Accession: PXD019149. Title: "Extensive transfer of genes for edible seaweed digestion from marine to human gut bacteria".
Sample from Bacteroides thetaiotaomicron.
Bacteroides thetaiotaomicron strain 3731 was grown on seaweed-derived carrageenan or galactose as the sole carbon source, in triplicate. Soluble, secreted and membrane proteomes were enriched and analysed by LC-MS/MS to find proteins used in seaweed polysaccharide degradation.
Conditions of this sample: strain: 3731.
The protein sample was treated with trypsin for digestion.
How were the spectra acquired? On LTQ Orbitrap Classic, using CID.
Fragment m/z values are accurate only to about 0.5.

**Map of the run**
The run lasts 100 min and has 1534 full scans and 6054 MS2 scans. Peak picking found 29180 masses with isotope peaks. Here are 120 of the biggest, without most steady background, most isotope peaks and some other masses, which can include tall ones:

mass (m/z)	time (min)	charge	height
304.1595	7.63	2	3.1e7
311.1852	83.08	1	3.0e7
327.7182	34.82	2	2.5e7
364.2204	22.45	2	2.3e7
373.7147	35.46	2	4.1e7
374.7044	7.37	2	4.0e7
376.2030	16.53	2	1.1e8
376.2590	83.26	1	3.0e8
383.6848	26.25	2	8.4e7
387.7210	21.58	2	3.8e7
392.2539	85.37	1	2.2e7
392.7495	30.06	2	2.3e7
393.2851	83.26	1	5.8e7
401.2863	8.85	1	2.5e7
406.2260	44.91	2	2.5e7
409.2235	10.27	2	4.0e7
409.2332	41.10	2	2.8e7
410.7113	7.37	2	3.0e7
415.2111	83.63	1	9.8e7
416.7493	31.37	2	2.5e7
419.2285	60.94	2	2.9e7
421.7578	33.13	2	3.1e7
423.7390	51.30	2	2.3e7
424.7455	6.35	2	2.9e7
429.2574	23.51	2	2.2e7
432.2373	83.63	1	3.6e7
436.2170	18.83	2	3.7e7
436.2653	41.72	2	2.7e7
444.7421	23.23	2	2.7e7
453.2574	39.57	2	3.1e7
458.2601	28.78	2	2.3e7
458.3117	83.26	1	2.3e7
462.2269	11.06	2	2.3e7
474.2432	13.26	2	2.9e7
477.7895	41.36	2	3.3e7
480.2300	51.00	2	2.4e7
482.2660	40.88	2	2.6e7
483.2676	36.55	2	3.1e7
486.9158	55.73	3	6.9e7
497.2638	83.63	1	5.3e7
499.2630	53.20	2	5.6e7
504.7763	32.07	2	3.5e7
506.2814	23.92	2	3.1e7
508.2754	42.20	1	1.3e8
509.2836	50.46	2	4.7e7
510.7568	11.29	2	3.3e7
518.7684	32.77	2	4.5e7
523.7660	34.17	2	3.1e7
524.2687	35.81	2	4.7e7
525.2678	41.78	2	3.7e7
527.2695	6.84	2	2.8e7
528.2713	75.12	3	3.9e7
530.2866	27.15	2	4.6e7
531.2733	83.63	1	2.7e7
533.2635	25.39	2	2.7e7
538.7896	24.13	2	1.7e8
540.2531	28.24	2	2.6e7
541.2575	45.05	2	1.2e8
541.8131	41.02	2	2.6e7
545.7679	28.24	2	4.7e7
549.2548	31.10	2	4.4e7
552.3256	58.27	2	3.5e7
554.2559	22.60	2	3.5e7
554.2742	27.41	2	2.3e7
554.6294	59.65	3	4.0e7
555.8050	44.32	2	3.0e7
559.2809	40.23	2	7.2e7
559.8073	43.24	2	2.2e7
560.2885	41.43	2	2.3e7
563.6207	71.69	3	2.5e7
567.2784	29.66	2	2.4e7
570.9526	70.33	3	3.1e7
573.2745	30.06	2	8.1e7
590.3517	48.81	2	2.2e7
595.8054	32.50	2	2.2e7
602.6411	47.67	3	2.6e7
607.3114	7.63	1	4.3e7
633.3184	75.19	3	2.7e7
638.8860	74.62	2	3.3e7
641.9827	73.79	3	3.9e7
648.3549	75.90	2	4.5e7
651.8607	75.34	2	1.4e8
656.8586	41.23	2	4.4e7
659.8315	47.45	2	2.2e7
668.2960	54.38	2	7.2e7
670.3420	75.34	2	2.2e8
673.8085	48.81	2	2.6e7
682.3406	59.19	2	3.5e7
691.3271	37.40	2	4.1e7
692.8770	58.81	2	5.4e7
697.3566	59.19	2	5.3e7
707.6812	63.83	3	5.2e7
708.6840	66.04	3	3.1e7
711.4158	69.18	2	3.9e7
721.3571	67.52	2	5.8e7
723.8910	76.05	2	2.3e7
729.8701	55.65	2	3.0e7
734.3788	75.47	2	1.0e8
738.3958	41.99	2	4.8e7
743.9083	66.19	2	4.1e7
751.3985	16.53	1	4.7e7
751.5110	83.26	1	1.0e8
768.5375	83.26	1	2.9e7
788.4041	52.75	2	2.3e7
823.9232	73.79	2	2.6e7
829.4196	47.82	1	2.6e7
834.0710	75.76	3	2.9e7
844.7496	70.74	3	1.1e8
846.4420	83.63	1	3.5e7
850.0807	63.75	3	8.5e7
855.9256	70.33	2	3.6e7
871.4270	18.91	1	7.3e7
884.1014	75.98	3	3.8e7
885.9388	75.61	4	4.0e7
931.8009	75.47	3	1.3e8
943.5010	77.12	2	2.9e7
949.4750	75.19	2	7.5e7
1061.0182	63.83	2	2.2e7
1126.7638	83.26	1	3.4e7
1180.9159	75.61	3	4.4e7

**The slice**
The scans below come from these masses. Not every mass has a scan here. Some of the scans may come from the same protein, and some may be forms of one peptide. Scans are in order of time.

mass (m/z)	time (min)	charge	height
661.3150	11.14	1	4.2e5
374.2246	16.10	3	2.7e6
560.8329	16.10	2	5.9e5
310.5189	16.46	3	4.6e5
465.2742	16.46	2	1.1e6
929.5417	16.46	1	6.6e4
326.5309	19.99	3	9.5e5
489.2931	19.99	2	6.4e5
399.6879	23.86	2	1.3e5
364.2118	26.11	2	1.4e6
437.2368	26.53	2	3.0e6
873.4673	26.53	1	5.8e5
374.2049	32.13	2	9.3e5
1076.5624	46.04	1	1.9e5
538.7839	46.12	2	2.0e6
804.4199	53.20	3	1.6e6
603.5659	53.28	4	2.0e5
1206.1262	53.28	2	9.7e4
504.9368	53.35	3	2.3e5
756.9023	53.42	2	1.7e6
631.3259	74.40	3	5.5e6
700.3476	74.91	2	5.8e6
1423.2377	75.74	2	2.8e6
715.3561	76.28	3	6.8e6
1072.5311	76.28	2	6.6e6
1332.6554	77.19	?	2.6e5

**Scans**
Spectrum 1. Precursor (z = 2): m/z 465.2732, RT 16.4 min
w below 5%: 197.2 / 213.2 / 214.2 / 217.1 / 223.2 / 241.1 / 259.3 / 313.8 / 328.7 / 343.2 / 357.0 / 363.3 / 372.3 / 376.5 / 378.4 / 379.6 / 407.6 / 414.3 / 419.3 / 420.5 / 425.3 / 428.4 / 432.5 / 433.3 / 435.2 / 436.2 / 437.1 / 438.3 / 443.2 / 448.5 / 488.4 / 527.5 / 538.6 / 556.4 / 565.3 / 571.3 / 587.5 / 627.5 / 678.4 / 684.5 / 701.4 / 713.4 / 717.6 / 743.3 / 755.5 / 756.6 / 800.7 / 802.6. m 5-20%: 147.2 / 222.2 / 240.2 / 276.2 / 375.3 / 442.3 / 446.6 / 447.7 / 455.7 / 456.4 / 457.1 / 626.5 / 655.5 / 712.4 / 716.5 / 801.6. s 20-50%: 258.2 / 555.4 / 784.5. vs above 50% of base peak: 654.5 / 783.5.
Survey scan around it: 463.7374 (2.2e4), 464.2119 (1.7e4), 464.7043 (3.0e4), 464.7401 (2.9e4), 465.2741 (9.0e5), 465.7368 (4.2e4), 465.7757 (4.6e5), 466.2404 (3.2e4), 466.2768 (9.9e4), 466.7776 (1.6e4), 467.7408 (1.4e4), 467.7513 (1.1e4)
Hits:
- GREVLVEK (very strong)
From: Small ribosomal subunit protein uS12 (rpsL, Q8A472)
Marked peaks: 147.2 -> y1; 197.2 -> b2-NH3; 214.2 -> b2; 258.2 -> y2-H2O; 276.2 -> y2; 343.2 -> b3; 375.3 -> y3; 376.5 -> y3 M+1; 442.3 -> b4; 443.2 -> b4 M+1; 456.4 -> precursor-H2O^2; 488.4 -> y4; 555.4 -> b5; 556.4 -> b5 M+1; 587.5 -> y5; 626.5 -> a6; 654.5 -> b6; 655.5 -> b6 M+1; 716.5 -> y6; 717.6 -> y6 M+1; 755.5 -> a7; 783.5 -> b7; 784.5 -> b7 M+1

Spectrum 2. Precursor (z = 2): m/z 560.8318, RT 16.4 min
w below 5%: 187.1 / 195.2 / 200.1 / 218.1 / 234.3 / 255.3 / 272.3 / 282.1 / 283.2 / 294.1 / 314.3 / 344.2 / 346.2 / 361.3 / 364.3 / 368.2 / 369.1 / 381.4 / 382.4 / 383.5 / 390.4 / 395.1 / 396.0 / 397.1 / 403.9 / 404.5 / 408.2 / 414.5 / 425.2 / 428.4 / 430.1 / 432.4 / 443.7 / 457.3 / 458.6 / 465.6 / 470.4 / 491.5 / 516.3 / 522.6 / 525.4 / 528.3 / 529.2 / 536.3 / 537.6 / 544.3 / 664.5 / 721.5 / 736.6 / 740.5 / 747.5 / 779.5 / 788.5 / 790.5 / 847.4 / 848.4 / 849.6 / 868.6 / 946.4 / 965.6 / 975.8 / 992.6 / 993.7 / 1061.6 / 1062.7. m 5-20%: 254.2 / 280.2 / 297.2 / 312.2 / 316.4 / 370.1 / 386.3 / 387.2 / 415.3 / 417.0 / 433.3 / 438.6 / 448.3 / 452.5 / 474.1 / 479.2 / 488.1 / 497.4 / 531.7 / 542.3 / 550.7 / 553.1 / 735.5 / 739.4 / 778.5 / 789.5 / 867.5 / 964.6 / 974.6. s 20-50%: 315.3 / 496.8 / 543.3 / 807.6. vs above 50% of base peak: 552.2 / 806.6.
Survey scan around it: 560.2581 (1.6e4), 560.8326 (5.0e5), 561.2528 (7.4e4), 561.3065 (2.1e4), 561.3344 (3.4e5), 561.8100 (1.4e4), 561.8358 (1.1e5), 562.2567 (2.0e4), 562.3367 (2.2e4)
Hits:
- RPKPGQAAPAK (very strong)
From: Small ribosomal subunit protein uS12 (rpsL, Q8A472)
Marked peaks: 218.1 -> y2; 254.2 -> b2; 297.2 -> y3-H2O; 315.3 -> y3; 364.3 -> b3-H2O; 370.1 -> y8^2; 382.4 -> b3; 383.5 -> b3 M+1; 386.3 -> y4; 457.3 -> y5; 479.2 -> b4; 488.1 -> b10^2; 536.3 -> b5; 552.2 -> precursor-H2O^2; 664.5 -> b6; 735.5 -> b7; 736.6 -> b7 M+1; 739.4 -> y8; 740.5 -> y8 M+1; 778.5 -> a8; 788.5 -> b8-H2O; 789.5 -> b8-NH3; 790.5 -> b8-NH3 M+1; 806.6 -> b8; 807.6 -> b8 M+1; 849.6 -> y9-H2O; 867.5 -> y9; 868.6 -> y9 M+1; 964.6 -> y10; 965.6 -> y10 M+1; 974.6 -> b10; 975.8 -> b10 M+1

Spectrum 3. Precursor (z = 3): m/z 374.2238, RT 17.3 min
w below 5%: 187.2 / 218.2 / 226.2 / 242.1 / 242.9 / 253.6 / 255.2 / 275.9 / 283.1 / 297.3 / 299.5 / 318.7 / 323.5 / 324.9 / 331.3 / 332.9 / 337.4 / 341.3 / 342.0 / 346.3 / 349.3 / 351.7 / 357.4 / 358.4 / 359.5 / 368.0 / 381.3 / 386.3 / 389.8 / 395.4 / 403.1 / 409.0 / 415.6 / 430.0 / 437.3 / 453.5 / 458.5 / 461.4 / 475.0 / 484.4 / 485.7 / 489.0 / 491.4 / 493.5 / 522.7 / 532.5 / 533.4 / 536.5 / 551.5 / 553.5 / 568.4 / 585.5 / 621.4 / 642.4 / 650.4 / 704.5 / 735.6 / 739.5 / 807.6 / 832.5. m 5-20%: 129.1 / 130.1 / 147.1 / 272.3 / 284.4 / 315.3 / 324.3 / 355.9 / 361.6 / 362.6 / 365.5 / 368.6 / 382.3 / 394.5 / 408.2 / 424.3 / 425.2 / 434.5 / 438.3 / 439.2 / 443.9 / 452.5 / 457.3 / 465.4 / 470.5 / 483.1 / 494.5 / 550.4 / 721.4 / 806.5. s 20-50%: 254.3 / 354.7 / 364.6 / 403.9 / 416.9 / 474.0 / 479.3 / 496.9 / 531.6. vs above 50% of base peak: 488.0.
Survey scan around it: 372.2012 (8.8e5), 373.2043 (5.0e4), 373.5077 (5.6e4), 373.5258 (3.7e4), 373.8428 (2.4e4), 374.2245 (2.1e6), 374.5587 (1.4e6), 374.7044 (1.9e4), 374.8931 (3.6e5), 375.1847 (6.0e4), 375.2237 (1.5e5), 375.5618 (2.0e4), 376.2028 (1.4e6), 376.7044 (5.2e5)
The same neutral mass as scan 2, at another charge. Shared peaks include that scan's b4, b5, b8, b10^2, y3, y4, y5 and y8.
Hits:
- RPKPGQAAPAK (very strong)
From: Small ribosomal subunit protein uS12 (rpsL, Q8A472)
Marked peaks: 129.1 -> a1 or y1-H2O; 147.1 -> y1; 254.3 -> b2; 315.3 -> y3; 382.3 -> b3; 386.3 -> y4; 403.9 -> b8^2; 452.5 -> b9^2; 457.3 -> y5; 458.5 -> y5 M+1; 479.3 -> b4; 483.1 -> y10^2; 488.0 -> b10^2; 536.5 -> b5; 585.5 -> y6; 642.4 -> y7; 739.5 -> y8; 806.5 -> b8; 807.6 -> b8 M+1

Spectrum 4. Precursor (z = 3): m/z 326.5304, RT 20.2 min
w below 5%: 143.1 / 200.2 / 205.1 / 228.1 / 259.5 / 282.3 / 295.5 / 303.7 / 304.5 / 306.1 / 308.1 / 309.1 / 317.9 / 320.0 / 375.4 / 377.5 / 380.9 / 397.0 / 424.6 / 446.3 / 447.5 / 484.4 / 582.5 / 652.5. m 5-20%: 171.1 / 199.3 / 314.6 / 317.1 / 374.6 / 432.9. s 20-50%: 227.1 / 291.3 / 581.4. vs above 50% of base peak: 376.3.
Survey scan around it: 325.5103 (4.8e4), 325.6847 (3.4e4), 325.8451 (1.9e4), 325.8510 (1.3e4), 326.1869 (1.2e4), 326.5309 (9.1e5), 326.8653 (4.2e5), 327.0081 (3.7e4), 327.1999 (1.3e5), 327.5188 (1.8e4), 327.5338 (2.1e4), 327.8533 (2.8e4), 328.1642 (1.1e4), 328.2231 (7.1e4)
Hits:
- IIVAPEHAK (very strong)
From: DUF3467 domain-containing protein (BatF92_39790, A0A679HP80)
Marked peaks: 199.3 -> b4^2 or a2; 227.1 -> b2; 291.3 -> y5^2; 376.3 -> y7^2; 380.9 -> b7^2; 432.9 -> y8^2; 581.4 -> y5; 582.5 -> y5 M+1; 652.5 -> y6

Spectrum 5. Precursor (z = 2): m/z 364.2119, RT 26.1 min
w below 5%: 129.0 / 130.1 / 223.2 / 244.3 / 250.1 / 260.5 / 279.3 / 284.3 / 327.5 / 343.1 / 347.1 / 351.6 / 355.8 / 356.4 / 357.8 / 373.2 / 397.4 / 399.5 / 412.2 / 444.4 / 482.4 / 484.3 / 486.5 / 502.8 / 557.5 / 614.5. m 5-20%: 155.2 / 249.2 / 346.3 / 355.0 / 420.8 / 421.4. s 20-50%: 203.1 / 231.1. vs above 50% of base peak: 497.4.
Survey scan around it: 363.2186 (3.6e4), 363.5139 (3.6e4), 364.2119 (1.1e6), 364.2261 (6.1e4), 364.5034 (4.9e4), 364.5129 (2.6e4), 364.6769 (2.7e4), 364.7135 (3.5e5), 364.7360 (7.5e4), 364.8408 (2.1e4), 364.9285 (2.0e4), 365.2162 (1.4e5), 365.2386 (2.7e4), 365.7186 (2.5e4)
Hits:
- VMPGVPK (moderate)
From: DUF3467 domain-containing protein (BatF92_39790, A0A679HP80), if the peptide is right
Marked peaks: 203.1 -> a2; 231.1 -> b2; 249.2 -> y5^2; 497.4 -> y5

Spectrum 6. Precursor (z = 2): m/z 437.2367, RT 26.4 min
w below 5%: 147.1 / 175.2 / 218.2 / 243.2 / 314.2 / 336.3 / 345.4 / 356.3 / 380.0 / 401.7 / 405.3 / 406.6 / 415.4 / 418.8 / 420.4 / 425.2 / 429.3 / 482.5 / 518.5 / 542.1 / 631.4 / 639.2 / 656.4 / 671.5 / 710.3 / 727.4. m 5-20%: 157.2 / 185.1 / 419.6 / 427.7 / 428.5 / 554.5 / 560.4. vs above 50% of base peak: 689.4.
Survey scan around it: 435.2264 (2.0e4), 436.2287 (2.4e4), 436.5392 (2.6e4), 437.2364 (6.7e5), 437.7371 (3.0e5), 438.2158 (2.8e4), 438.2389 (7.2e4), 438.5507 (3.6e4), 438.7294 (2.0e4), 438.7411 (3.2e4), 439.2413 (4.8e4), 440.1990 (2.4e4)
Hits:
- ALEDNIAK (very strong)
From: DUF3467 domain-containing protein (BatF92_39790, A0A679HP80)
Marked peaks: 157.2 -> a2; 185.1 -> b2; 218.2 -> y2; 336.3 -> y6-H2O^2; 401.7 -> y7^2; 428.5 -> precursor-H2O^2; 560.4 -> y5; 656.4 -> b6; 689.4 -> y6; 710.3 -> b7-NH3; 727.4 -> b7

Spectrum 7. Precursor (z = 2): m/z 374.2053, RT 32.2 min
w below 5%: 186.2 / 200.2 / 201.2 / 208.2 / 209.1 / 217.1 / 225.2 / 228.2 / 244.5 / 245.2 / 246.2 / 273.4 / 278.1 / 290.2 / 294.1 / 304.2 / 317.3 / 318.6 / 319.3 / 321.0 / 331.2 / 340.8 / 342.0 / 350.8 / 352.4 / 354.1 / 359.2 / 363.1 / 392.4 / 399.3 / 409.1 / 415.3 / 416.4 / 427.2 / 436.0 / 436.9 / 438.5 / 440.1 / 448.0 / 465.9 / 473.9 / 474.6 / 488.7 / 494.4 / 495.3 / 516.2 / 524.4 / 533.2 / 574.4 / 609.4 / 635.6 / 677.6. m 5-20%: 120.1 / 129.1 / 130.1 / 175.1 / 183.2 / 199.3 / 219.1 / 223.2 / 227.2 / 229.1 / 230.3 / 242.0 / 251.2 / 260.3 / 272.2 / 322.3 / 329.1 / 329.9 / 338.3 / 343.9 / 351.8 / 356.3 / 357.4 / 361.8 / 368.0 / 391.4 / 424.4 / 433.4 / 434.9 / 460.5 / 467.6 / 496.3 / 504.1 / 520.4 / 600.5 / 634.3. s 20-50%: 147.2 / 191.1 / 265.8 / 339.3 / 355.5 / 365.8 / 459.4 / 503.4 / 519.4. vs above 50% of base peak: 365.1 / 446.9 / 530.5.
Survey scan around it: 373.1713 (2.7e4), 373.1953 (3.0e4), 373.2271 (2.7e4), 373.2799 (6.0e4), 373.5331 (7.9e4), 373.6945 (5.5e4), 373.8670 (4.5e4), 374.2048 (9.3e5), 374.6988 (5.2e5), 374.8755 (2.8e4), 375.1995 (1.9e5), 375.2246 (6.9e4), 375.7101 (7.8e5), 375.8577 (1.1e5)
Hits: unknown

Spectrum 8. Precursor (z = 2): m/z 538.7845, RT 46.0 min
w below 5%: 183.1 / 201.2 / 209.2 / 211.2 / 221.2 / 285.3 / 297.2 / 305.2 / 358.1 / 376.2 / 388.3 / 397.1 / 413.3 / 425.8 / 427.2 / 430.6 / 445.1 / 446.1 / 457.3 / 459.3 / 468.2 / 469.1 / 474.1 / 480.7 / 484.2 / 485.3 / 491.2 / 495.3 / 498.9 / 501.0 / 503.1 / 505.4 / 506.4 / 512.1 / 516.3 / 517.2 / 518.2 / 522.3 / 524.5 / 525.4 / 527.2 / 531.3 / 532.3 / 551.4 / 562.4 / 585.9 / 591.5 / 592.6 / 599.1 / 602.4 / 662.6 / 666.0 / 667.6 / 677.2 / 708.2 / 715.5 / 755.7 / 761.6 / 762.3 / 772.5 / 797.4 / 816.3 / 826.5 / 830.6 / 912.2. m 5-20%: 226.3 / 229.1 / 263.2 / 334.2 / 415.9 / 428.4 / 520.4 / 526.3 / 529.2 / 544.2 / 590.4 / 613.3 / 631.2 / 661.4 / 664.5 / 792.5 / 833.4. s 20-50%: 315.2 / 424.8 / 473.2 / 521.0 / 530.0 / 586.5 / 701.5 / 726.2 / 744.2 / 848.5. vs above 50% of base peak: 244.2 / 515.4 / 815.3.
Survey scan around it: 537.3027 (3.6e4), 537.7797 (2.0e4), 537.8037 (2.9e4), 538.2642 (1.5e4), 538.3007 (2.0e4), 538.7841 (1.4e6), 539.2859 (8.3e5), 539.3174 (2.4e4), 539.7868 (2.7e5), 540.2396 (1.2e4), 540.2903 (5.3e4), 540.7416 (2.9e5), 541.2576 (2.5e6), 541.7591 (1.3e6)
Hits:
- EVFDASLAPK (very strong)
From: Glutaminase (glsA, Q8A4M8)
Marked peaks: 201.2 -> a2; 211.2 -> b2-H2O; 229.1 -> b2; 244.2 -> y2; 315.2 -> y3; 415.9 -> y8-H2O^2; 424.8 -> y8^2; 428.4 -> y4; 473.2 -> b4-H2O; 474.1 -> b4-H2O M+1; 491.2 -> b4; 515.4 -> y5; 516.3 -> y5 M+1; 530.0 -> precursor-H2O^2; 544.2 -> b5-H2O; 586.5 -> y6; 631.2 -> b6-H2O; 701.5 -> y7; 762.3 -> b7; 833.4 -> b8; 848.5 -> y8

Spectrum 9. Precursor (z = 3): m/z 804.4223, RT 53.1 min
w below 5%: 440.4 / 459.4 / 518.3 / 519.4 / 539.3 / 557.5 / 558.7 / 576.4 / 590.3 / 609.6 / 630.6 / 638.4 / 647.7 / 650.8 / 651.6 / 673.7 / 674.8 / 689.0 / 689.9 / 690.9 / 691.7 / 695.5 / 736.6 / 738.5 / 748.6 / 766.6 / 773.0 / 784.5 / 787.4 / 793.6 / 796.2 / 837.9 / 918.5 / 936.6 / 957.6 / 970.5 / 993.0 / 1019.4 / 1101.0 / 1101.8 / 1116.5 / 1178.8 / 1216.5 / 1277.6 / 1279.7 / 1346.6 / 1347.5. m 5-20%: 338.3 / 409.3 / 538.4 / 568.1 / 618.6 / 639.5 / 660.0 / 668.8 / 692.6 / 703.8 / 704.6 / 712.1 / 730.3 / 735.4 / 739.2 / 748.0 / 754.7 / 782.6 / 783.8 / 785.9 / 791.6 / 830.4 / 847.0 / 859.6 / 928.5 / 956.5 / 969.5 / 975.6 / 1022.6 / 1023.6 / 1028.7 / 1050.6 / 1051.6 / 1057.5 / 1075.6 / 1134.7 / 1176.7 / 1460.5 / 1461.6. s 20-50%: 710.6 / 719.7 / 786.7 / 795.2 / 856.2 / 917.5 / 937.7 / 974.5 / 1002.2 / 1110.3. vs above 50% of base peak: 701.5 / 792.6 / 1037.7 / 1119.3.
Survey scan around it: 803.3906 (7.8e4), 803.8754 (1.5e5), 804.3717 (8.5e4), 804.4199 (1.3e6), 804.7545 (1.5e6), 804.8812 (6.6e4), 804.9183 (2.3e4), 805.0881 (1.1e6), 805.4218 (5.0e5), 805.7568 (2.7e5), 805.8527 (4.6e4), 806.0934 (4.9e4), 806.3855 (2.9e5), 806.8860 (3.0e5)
Hits:
- TPAVAGKPLTVVTTTGSEYEAYR (very strong)
From: NAD(P)H-dependent oxidoreductase (K0H07_12385, A0AAW4ZD67)
Marked peaks: 338.3 -> y2; 409.3 -> y3; 440.4 -> b5; 538.4 -> y4; 539.3 -> y4 M+1; 568.1 -> b12^2; 618.6 -> b13^2; 660.0 -> b14-H2O^2; 689.0 -> y12^2; 701.5 -> y5; 710.6 -> b15-H2O^2; 719.7 -> b15^2; 739.2 -> b16-H2O^2; 748.0 -> b16^2; 782.6 -> b17-H2O^2; 791.6 -> b17^2; 830.4 -> y6; 847.0 -> b18-H2O^2; 856.2 -> b18^2; 917.5 -> y7; 918.5 -> y7 M+1; 936.6 -> b10; 937.7 -> b19^2; 956.5 -> y8-H2O; 974.5 -> y8; 975.6 -> y8 M+1; 1002.2 -> b20^2; 1028.7 -> b21-H2O^2; 1037.7 -> b21^2; 1075.6 -> y9; 1110.3 -> b22-H2O^2; 1119.3 -> b22^2; 1134.7 -> b12; 1176.7 -> y10; 1277.6 -> y11

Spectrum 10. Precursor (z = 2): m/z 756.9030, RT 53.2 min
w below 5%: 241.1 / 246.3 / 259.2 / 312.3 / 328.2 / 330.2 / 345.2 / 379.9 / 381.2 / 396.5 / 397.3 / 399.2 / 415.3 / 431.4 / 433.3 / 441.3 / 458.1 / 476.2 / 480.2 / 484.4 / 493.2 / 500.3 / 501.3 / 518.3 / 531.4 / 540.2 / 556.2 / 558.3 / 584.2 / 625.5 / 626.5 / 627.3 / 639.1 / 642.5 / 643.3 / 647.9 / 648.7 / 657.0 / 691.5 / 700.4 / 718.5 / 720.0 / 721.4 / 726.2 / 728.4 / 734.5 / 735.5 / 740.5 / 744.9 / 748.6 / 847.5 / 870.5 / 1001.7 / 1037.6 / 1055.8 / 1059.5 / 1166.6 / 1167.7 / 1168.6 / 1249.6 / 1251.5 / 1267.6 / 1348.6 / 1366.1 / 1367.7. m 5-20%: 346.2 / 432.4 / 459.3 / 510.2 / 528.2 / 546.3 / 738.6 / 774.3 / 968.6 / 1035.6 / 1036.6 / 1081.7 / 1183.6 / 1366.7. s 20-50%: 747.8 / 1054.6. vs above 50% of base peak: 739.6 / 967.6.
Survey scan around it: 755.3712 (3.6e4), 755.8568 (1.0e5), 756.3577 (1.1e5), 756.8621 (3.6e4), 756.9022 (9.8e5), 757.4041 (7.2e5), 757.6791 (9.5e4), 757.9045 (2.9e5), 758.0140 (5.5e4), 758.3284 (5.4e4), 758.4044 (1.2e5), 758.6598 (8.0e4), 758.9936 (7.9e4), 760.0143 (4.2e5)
Hits:
- ISEESPMPPLSVVK (very strong)
From: DUF3467 domain-containing protein (BatF92_39790, A0A679HP80)
Marked peaks: 432.4 -> y4; 433.3 -> y4 M+1; 441.3 -> b4-H2O; 459.3 -> b4; 518.3 -> a5; 528.2 -> b5-H2O; 546.3 -> b5; 642.5 -> y6; 643.3 -> b6; 647.9 -> y12-H2O^2; 657.0 -> y12^2; 700.4 -> y13^2; 739.6 -> y7; 740.5 -> y7 M+1; 747.8 -> precursor-H2O^2; 774.3 -> b7; 870.5 -> y8; 967.6 -> y9; 1054.6 -> y10; 1055.8 -> y10 M+1; 1081.7 -> b10; 1183.6 -> y11; 1267.6 -> b12; 1366.7 -> b13; 1367.7 -> b13 M+1

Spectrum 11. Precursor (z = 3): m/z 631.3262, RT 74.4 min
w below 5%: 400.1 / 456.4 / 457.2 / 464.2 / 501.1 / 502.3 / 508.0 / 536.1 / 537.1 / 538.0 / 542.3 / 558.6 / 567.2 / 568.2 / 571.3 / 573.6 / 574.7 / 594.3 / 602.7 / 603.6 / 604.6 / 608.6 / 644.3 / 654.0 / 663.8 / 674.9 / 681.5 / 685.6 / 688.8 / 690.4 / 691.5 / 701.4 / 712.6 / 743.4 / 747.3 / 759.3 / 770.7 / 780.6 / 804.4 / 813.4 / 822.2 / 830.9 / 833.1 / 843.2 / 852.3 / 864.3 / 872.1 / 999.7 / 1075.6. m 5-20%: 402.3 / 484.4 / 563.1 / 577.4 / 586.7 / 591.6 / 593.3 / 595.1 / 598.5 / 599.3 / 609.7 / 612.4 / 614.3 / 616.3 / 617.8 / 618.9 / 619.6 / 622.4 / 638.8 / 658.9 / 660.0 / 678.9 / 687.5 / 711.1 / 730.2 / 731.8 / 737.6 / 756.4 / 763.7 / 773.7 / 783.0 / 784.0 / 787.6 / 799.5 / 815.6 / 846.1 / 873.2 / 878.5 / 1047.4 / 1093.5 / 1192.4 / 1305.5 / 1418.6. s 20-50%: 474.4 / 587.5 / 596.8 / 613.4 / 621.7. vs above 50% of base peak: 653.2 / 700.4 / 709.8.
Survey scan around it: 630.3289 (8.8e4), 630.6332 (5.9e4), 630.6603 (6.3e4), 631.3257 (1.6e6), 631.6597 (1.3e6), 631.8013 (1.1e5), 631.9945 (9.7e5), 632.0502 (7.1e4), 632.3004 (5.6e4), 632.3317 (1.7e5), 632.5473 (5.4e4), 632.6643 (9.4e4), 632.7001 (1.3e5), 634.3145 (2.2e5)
Hits:
- NSDLGEYVSQVLIPTEK (very strong)
From: Transcription termination/antitermination protein NusG (nusG, A0A0P0ELJ4)
Marked peaks: 474.4 -> y4; 587.5 -> y5; 596.8 -> b11^2; 616.3 -> b6; 638.8 -> y11^2; 653.2 -> b12^2; 700.4 -> y6; 701.4 -> y6 M+1; 709.8 -> b13^2; 731.8 -> y13^2; 799.5 -> y7; 878.5 -> b8; 1093.5 -> b10; 1192.4 -> b11; 1305.5 -> b12; 1418.6 -> b13

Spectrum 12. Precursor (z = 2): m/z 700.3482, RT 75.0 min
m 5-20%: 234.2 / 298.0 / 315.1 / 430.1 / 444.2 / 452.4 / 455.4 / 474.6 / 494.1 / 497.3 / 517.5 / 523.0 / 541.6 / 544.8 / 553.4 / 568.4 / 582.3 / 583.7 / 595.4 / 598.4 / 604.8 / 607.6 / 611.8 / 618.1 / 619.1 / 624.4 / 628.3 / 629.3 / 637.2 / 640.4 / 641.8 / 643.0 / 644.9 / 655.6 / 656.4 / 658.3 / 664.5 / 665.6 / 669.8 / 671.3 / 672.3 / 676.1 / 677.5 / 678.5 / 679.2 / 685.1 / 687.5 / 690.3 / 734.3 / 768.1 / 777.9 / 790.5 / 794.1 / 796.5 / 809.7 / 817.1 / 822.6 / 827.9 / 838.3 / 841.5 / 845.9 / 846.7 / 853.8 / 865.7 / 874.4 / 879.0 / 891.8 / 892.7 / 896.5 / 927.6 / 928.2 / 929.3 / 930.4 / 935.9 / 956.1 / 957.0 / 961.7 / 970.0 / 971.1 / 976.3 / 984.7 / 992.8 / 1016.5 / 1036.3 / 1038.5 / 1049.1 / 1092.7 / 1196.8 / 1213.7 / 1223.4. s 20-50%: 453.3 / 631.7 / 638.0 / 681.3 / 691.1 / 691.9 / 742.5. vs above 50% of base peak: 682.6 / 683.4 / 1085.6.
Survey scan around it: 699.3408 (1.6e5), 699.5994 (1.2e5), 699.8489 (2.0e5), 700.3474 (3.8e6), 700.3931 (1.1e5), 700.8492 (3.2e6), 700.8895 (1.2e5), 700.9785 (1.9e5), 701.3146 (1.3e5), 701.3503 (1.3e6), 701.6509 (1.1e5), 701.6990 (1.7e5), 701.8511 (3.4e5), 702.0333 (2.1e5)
Hits:
- WQDEVFTFLSK (very strong)
From: NAD(P)H-dependent oxidoreductase (K0H07_12385, A0AAW4ZD67)
Marked peaks: 234.2 -> y2; 315.1 -> b2; 430.1 -> b3; 595.4 -> y5; 607.6 -> y10^2; 640.4 -> b5-H2O; 658.3 -> b5; 691.1 -> precursor-H2O^2; 742.5 -> y6; 841.5 -> y7; 1085.6 -> y9; 1213.7 -> y10

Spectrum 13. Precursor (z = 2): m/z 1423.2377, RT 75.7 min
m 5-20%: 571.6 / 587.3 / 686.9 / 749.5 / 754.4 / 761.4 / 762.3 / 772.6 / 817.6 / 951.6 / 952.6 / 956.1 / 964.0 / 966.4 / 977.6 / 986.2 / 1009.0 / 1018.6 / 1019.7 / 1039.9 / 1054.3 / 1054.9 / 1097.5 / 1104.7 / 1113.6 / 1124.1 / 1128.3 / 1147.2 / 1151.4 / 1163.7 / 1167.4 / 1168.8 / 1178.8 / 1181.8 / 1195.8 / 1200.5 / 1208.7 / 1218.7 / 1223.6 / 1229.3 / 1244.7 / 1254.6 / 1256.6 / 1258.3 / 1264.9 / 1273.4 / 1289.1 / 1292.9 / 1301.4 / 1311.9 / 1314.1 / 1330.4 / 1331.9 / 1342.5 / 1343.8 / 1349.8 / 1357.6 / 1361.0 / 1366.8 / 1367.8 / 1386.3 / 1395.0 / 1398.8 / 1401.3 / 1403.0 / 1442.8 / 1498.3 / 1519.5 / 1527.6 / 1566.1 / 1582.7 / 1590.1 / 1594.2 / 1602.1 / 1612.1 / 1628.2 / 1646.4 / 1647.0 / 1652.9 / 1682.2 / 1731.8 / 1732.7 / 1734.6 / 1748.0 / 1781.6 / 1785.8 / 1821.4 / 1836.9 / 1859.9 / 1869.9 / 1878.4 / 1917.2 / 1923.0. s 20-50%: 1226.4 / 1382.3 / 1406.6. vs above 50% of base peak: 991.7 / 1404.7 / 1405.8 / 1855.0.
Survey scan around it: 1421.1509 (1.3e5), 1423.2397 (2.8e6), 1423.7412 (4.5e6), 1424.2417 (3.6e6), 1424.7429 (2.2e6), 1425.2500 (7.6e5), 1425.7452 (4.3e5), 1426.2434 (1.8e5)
Hits:
- ILGTVDELQETGEELNIPYVVGETVK (strong)
From: Transcription termination/antitermination protein NusG (nusG, A0A0P0ELJ4)
Marked peaks: 571.6 -> a6; 951.6 -> b9-H2O; 952.6 -> b9-NH3; 991.7 -> y9; 1104.7 -> y10; 1181.8 -> b11-H2O or y21^2; 1218.7 -> y11; 1256.6 -> b12; 1331.9 -> y12; 1366.8 -> y25^2; 1367.8 -> b13-H2O; 1442.8 -> y13-H2O; 1647.0 -> y15; 1748.0 -> y16; 1836.9 -> b17-H2O; 1855.0 -> b17; 1859.9 -> y17-NH3

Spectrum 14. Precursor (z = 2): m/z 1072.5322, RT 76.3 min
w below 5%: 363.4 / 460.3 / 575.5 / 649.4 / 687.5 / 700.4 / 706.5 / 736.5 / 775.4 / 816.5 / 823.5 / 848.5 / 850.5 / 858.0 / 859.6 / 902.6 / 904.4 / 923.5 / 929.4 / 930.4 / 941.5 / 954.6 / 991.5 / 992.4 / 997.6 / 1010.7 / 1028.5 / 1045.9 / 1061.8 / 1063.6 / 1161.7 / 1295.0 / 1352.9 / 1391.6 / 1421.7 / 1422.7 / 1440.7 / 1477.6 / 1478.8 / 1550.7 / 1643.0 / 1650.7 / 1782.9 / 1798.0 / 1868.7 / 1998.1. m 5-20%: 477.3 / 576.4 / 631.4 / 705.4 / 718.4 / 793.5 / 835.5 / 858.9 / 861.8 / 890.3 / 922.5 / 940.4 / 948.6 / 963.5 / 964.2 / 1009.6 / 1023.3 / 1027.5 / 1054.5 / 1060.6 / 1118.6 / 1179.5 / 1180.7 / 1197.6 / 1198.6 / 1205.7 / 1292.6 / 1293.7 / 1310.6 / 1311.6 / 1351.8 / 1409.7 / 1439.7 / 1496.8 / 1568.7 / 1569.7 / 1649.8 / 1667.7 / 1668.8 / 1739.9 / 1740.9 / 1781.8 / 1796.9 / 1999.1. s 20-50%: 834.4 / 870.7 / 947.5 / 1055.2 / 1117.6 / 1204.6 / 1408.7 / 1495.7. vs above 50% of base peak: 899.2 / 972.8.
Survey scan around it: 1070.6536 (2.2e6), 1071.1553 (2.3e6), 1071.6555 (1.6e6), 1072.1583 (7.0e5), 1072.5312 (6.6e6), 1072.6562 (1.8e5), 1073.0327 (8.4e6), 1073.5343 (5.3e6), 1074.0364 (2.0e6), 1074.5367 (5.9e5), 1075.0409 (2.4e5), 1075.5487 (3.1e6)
Hits:
- VTFGPFSGFSGIIEEVNSEK (very strong)
From: Transcription termination/antitermination protein NusG (nusG, A0A0P0ELJ4)
Marked peaks: 363.4 -> y3; 460.3 -> y4-NH3; 477.3 -> y4; 576.4 -> y5; 631.4 -> b6-H2O; 649.4 -> b6; 705.4 -> y6; 706.5 -> y6 M+1; 718.4 -> b7-H2O; 736.5 -> b7; 775.4 -> b8-H2O; 793.5 -> b8; 816.5 -> y7-H2O; 834.4 -> y7; 835.5 -> y7 M+1; 870.7 -> y16^2; 899.2 -> y17^2; 922.5 -> b9-H2O; 923.5 -> b9-H2O M+1; 929.4 -> y8-H2O; 930.4 -> y8-NH3; 940.4 -> b9; 941.5 -> b9 M+1; 947.5 -> y8; 948.6 -> y8 M+1; 972.8 -> y18^2; 1009.6 -> b10-H2O; 1010.7 -> b10-H2O M+1; 1023.3 -> y19^2; 1027.5 -> b10; 1028.5 -> b10 M+1; 1060.6 -> y9; 1061.8 -> y9 M+1; 1063.6 -> precursor-H2O^2; 1117.6 -> y10; 1118.6 -> y10 M+1; 1179.5 -> b12-H2O; 1180.7 -> b12-H2O M+1; 1197.6 -> b12; 1198.6 -> b12 M+1; 1204.6 -> y11; 1205.7 -> y11 M+1; 1292.6 -> b13-H2O; 1293.7 -> b13-H2O M+1; 1310.6 -> b13; 1311.6 -> b13 M+1; 1351.8 -> y12; 1352.9 -> y12 M+1; 1391.6 -> y13-NH3; 1408.7 -> y13; 1409.7 -> y13 M+1; 1421.7 -> b14-H2O; 1422.7 -> b14-H2O M+1; 1439.7 -> b14; 1440.7 -> b14 M+1; 1478.8 -> y14-NH3; 1495.7 -> y14; 1496.8 -> y14 M+1; 1550.7 -> b15-H2O; 1568.7 -> b15; 1569.7 -> b15 M+1; 1649.8 -> b16-H2O; 1650.7 -> b16-H2O M+1; 1667.7 -> b16; 1668.8 -> b16 M+1; 1739.9 -> y16; 1740.9 -> y16 M+1; 1781.8 -> b17; 1782.9 -> b17 M+1; 1796.9 -> y17; 1798.0 -> y17 M+1; 1998.1 -> b19

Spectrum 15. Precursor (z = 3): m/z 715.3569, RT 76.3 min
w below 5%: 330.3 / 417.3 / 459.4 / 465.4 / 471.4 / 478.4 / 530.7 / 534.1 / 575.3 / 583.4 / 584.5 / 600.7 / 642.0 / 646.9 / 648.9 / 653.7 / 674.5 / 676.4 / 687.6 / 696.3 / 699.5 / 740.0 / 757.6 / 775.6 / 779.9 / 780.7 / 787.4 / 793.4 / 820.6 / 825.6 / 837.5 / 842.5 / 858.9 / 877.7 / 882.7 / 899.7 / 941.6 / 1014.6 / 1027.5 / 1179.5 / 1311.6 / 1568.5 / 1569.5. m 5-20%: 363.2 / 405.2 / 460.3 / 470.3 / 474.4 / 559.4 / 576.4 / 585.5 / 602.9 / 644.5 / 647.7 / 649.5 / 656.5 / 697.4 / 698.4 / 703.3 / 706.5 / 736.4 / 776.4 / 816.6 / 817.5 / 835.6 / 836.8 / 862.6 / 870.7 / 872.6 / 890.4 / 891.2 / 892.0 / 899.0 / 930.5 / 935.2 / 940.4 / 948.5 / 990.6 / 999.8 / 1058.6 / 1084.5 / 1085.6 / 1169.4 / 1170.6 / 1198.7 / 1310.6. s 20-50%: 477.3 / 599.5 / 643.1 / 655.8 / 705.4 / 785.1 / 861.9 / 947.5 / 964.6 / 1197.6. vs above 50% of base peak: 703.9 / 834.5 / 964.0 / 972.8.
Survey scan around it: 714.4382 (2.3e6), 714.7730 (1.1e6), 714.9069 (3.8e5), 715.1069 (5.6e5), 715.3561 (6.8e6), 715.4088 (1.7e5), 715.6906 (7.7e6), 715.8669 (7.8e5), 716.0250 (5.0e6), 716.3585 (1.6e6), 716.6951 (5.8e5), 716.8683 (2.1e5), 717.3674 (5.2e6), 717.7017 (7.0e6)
The same neutral mass as scan 14, in a different charge state and at about the same time. Recurring here: that scan's y3, y4, y5, y6, y8, y16^2, y17^2 and y18^2.
Hits:
- VTFGPFSGFSGIIEEVNSEK (very strong)
From: Transcription termination/antitermination protein NusG (nusG, A0A0P0ELJ4)
Marked peaks: 330.3 -> b3-H2O; 363.2 -> y3; 405.2 -> b4; 460.3 -> y4-NH3; 474.4 -> y8^2 or a5; 477.3 -> y4; 478.4 -> y4 M+1; 576.4 -> y5; 599.5 -> b12^2; 602.9 -> y11^2; 649.5 -> b6; 655.8 -> b13^2; 676.4 -> y12^2; 705.4 -> y6; 706.5 -> y6 M+1; 736.4 -> b7; 785.1 -> b15^2; 793.4 -> b8; 834.5 -> y7 or b16^2; 870.7 -> y16^2; 890.4 -> y17-NH3^2 or y17-H2O^2; 899.0 -> y17^2; 930.5 -> y8-NH3; 935.2 -> b18^2; 940.4 -> b9; 941.6 -> b9 M+1; 947.5 -> y8; 948.5 -> y8 M+1; 972.8 -> y18^2; 1027.5 -> b10; 1084.5 -> b11; 1085.6 -> b11 M+1; 1197.6 -> b12; 1198.7 -> b12 M+1; 1310.6 -> b13; 1311.6 -> b13 M+1

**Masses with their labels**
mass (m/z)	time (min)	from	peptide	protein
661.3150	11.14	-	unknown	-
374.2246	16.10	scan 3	RPKPGQAAPAK	rpsL
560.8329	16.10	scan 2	RPKPGQAAPAK	rpsL
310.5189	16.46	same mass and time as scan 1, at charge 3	GREVLVEK	rpsL
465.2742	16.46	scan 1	GREVLVEK	rpsL
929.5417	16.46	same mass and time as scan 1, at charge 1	GREVLVEK	rpsL
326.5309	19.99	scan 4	IIVAPEHAK	DUF3467 domain-containing protein (A0A679HP80)
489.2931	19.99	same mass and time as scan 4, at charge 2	IIVAPEHAK	DUF3467 domain-containing protein (A0A679HP80)
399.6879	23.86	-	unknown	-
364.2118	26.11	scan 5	VMPGVPK (uncertain)	DUF3467 domain-containing protein (A0A679HP80), if the peptide is right
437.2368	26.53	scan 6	ALEDNIAK	DUF3467 domain-containing protein (A0A679HP80)
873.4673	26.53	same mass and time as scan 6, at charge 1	ALEDNIAK	DUF3467 domain-containing protein (A0A679HP80)
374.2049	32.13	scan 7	unknown	-
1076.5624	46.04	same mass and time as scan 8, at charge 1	EVFDASLAPK	glsA
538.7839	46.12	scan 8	EVFDASLAPK	glsA
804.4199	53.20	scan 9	TPAVAGKPLTVVTTTGSEYEAYR	NAD(P)H-dependent oxidoreductase (A0AAW4ZD67)
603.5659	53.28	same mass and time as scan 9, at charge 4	TPAVAGKPLTVVTTTGSEYEAYR	NAD(P)H-dependent oxidoreductase (A0AAW4ZD67)
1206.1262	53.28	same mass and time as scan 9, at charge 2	TPAVAGKPLTVVTTTGSEYEAYR	NAD(P)H-dependent oxidoreductase (A0AAW4ZD67)
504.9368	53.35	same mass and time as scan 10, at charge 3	ISEESPMPPLSVVK	DUF3467 domain-containing protein (A0A679HP80)
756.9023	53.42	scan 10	ISEESPMPPLSVVK	DUF3467 domain-containing protein (A0A679HP80)
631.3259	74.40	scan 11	NSDLGEYVSQVLIPTEK	nusG
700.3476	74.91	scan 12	WQDEVFTFLSK	NAD(P)H-dependent oxidoreductase (A0AAW4ZD67)
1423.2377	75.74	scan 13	ILGTVDELQETGEELNIPYVVGETVK	nusG
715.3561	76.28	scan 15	VTFGPFSGFSGIIEEVNSEK	nusG
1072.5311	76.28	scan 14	VTFGPFSGFSGIIEEVNSEK	nusG
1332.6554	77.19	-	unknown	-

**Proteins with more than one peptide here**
- Scans 1, 2 and 3: 2 peptides of Small ribosomal subunit protein uS12 (rpsL, Q8A472). These scans cover residues 11-18 and 121-131 of its 133 residues.
- Scans 4, 6 and 10: 3 peptides of DUF3467 domain-containing protein (BatF92_39790, A0A679HP80). These scans cover residues 82-90, 95-102 and 112-125 of its 128 residues. Scan 5 may belong here too.
- Scans 9 and 12: 2 peptides of NAD(P)H-dependent oxidoreductase (K0H07_12385, A0AAW4ZD67). These scans cover residues 82-115 of its 184 residues.
- Scans 11, 13, 14 and 15: 3 peptides of Transcription termination/antitermination protein NusG (nusG, A0A0P0ELJ4). These scans cover residues 31-47 and 109-154 of its 180 residues.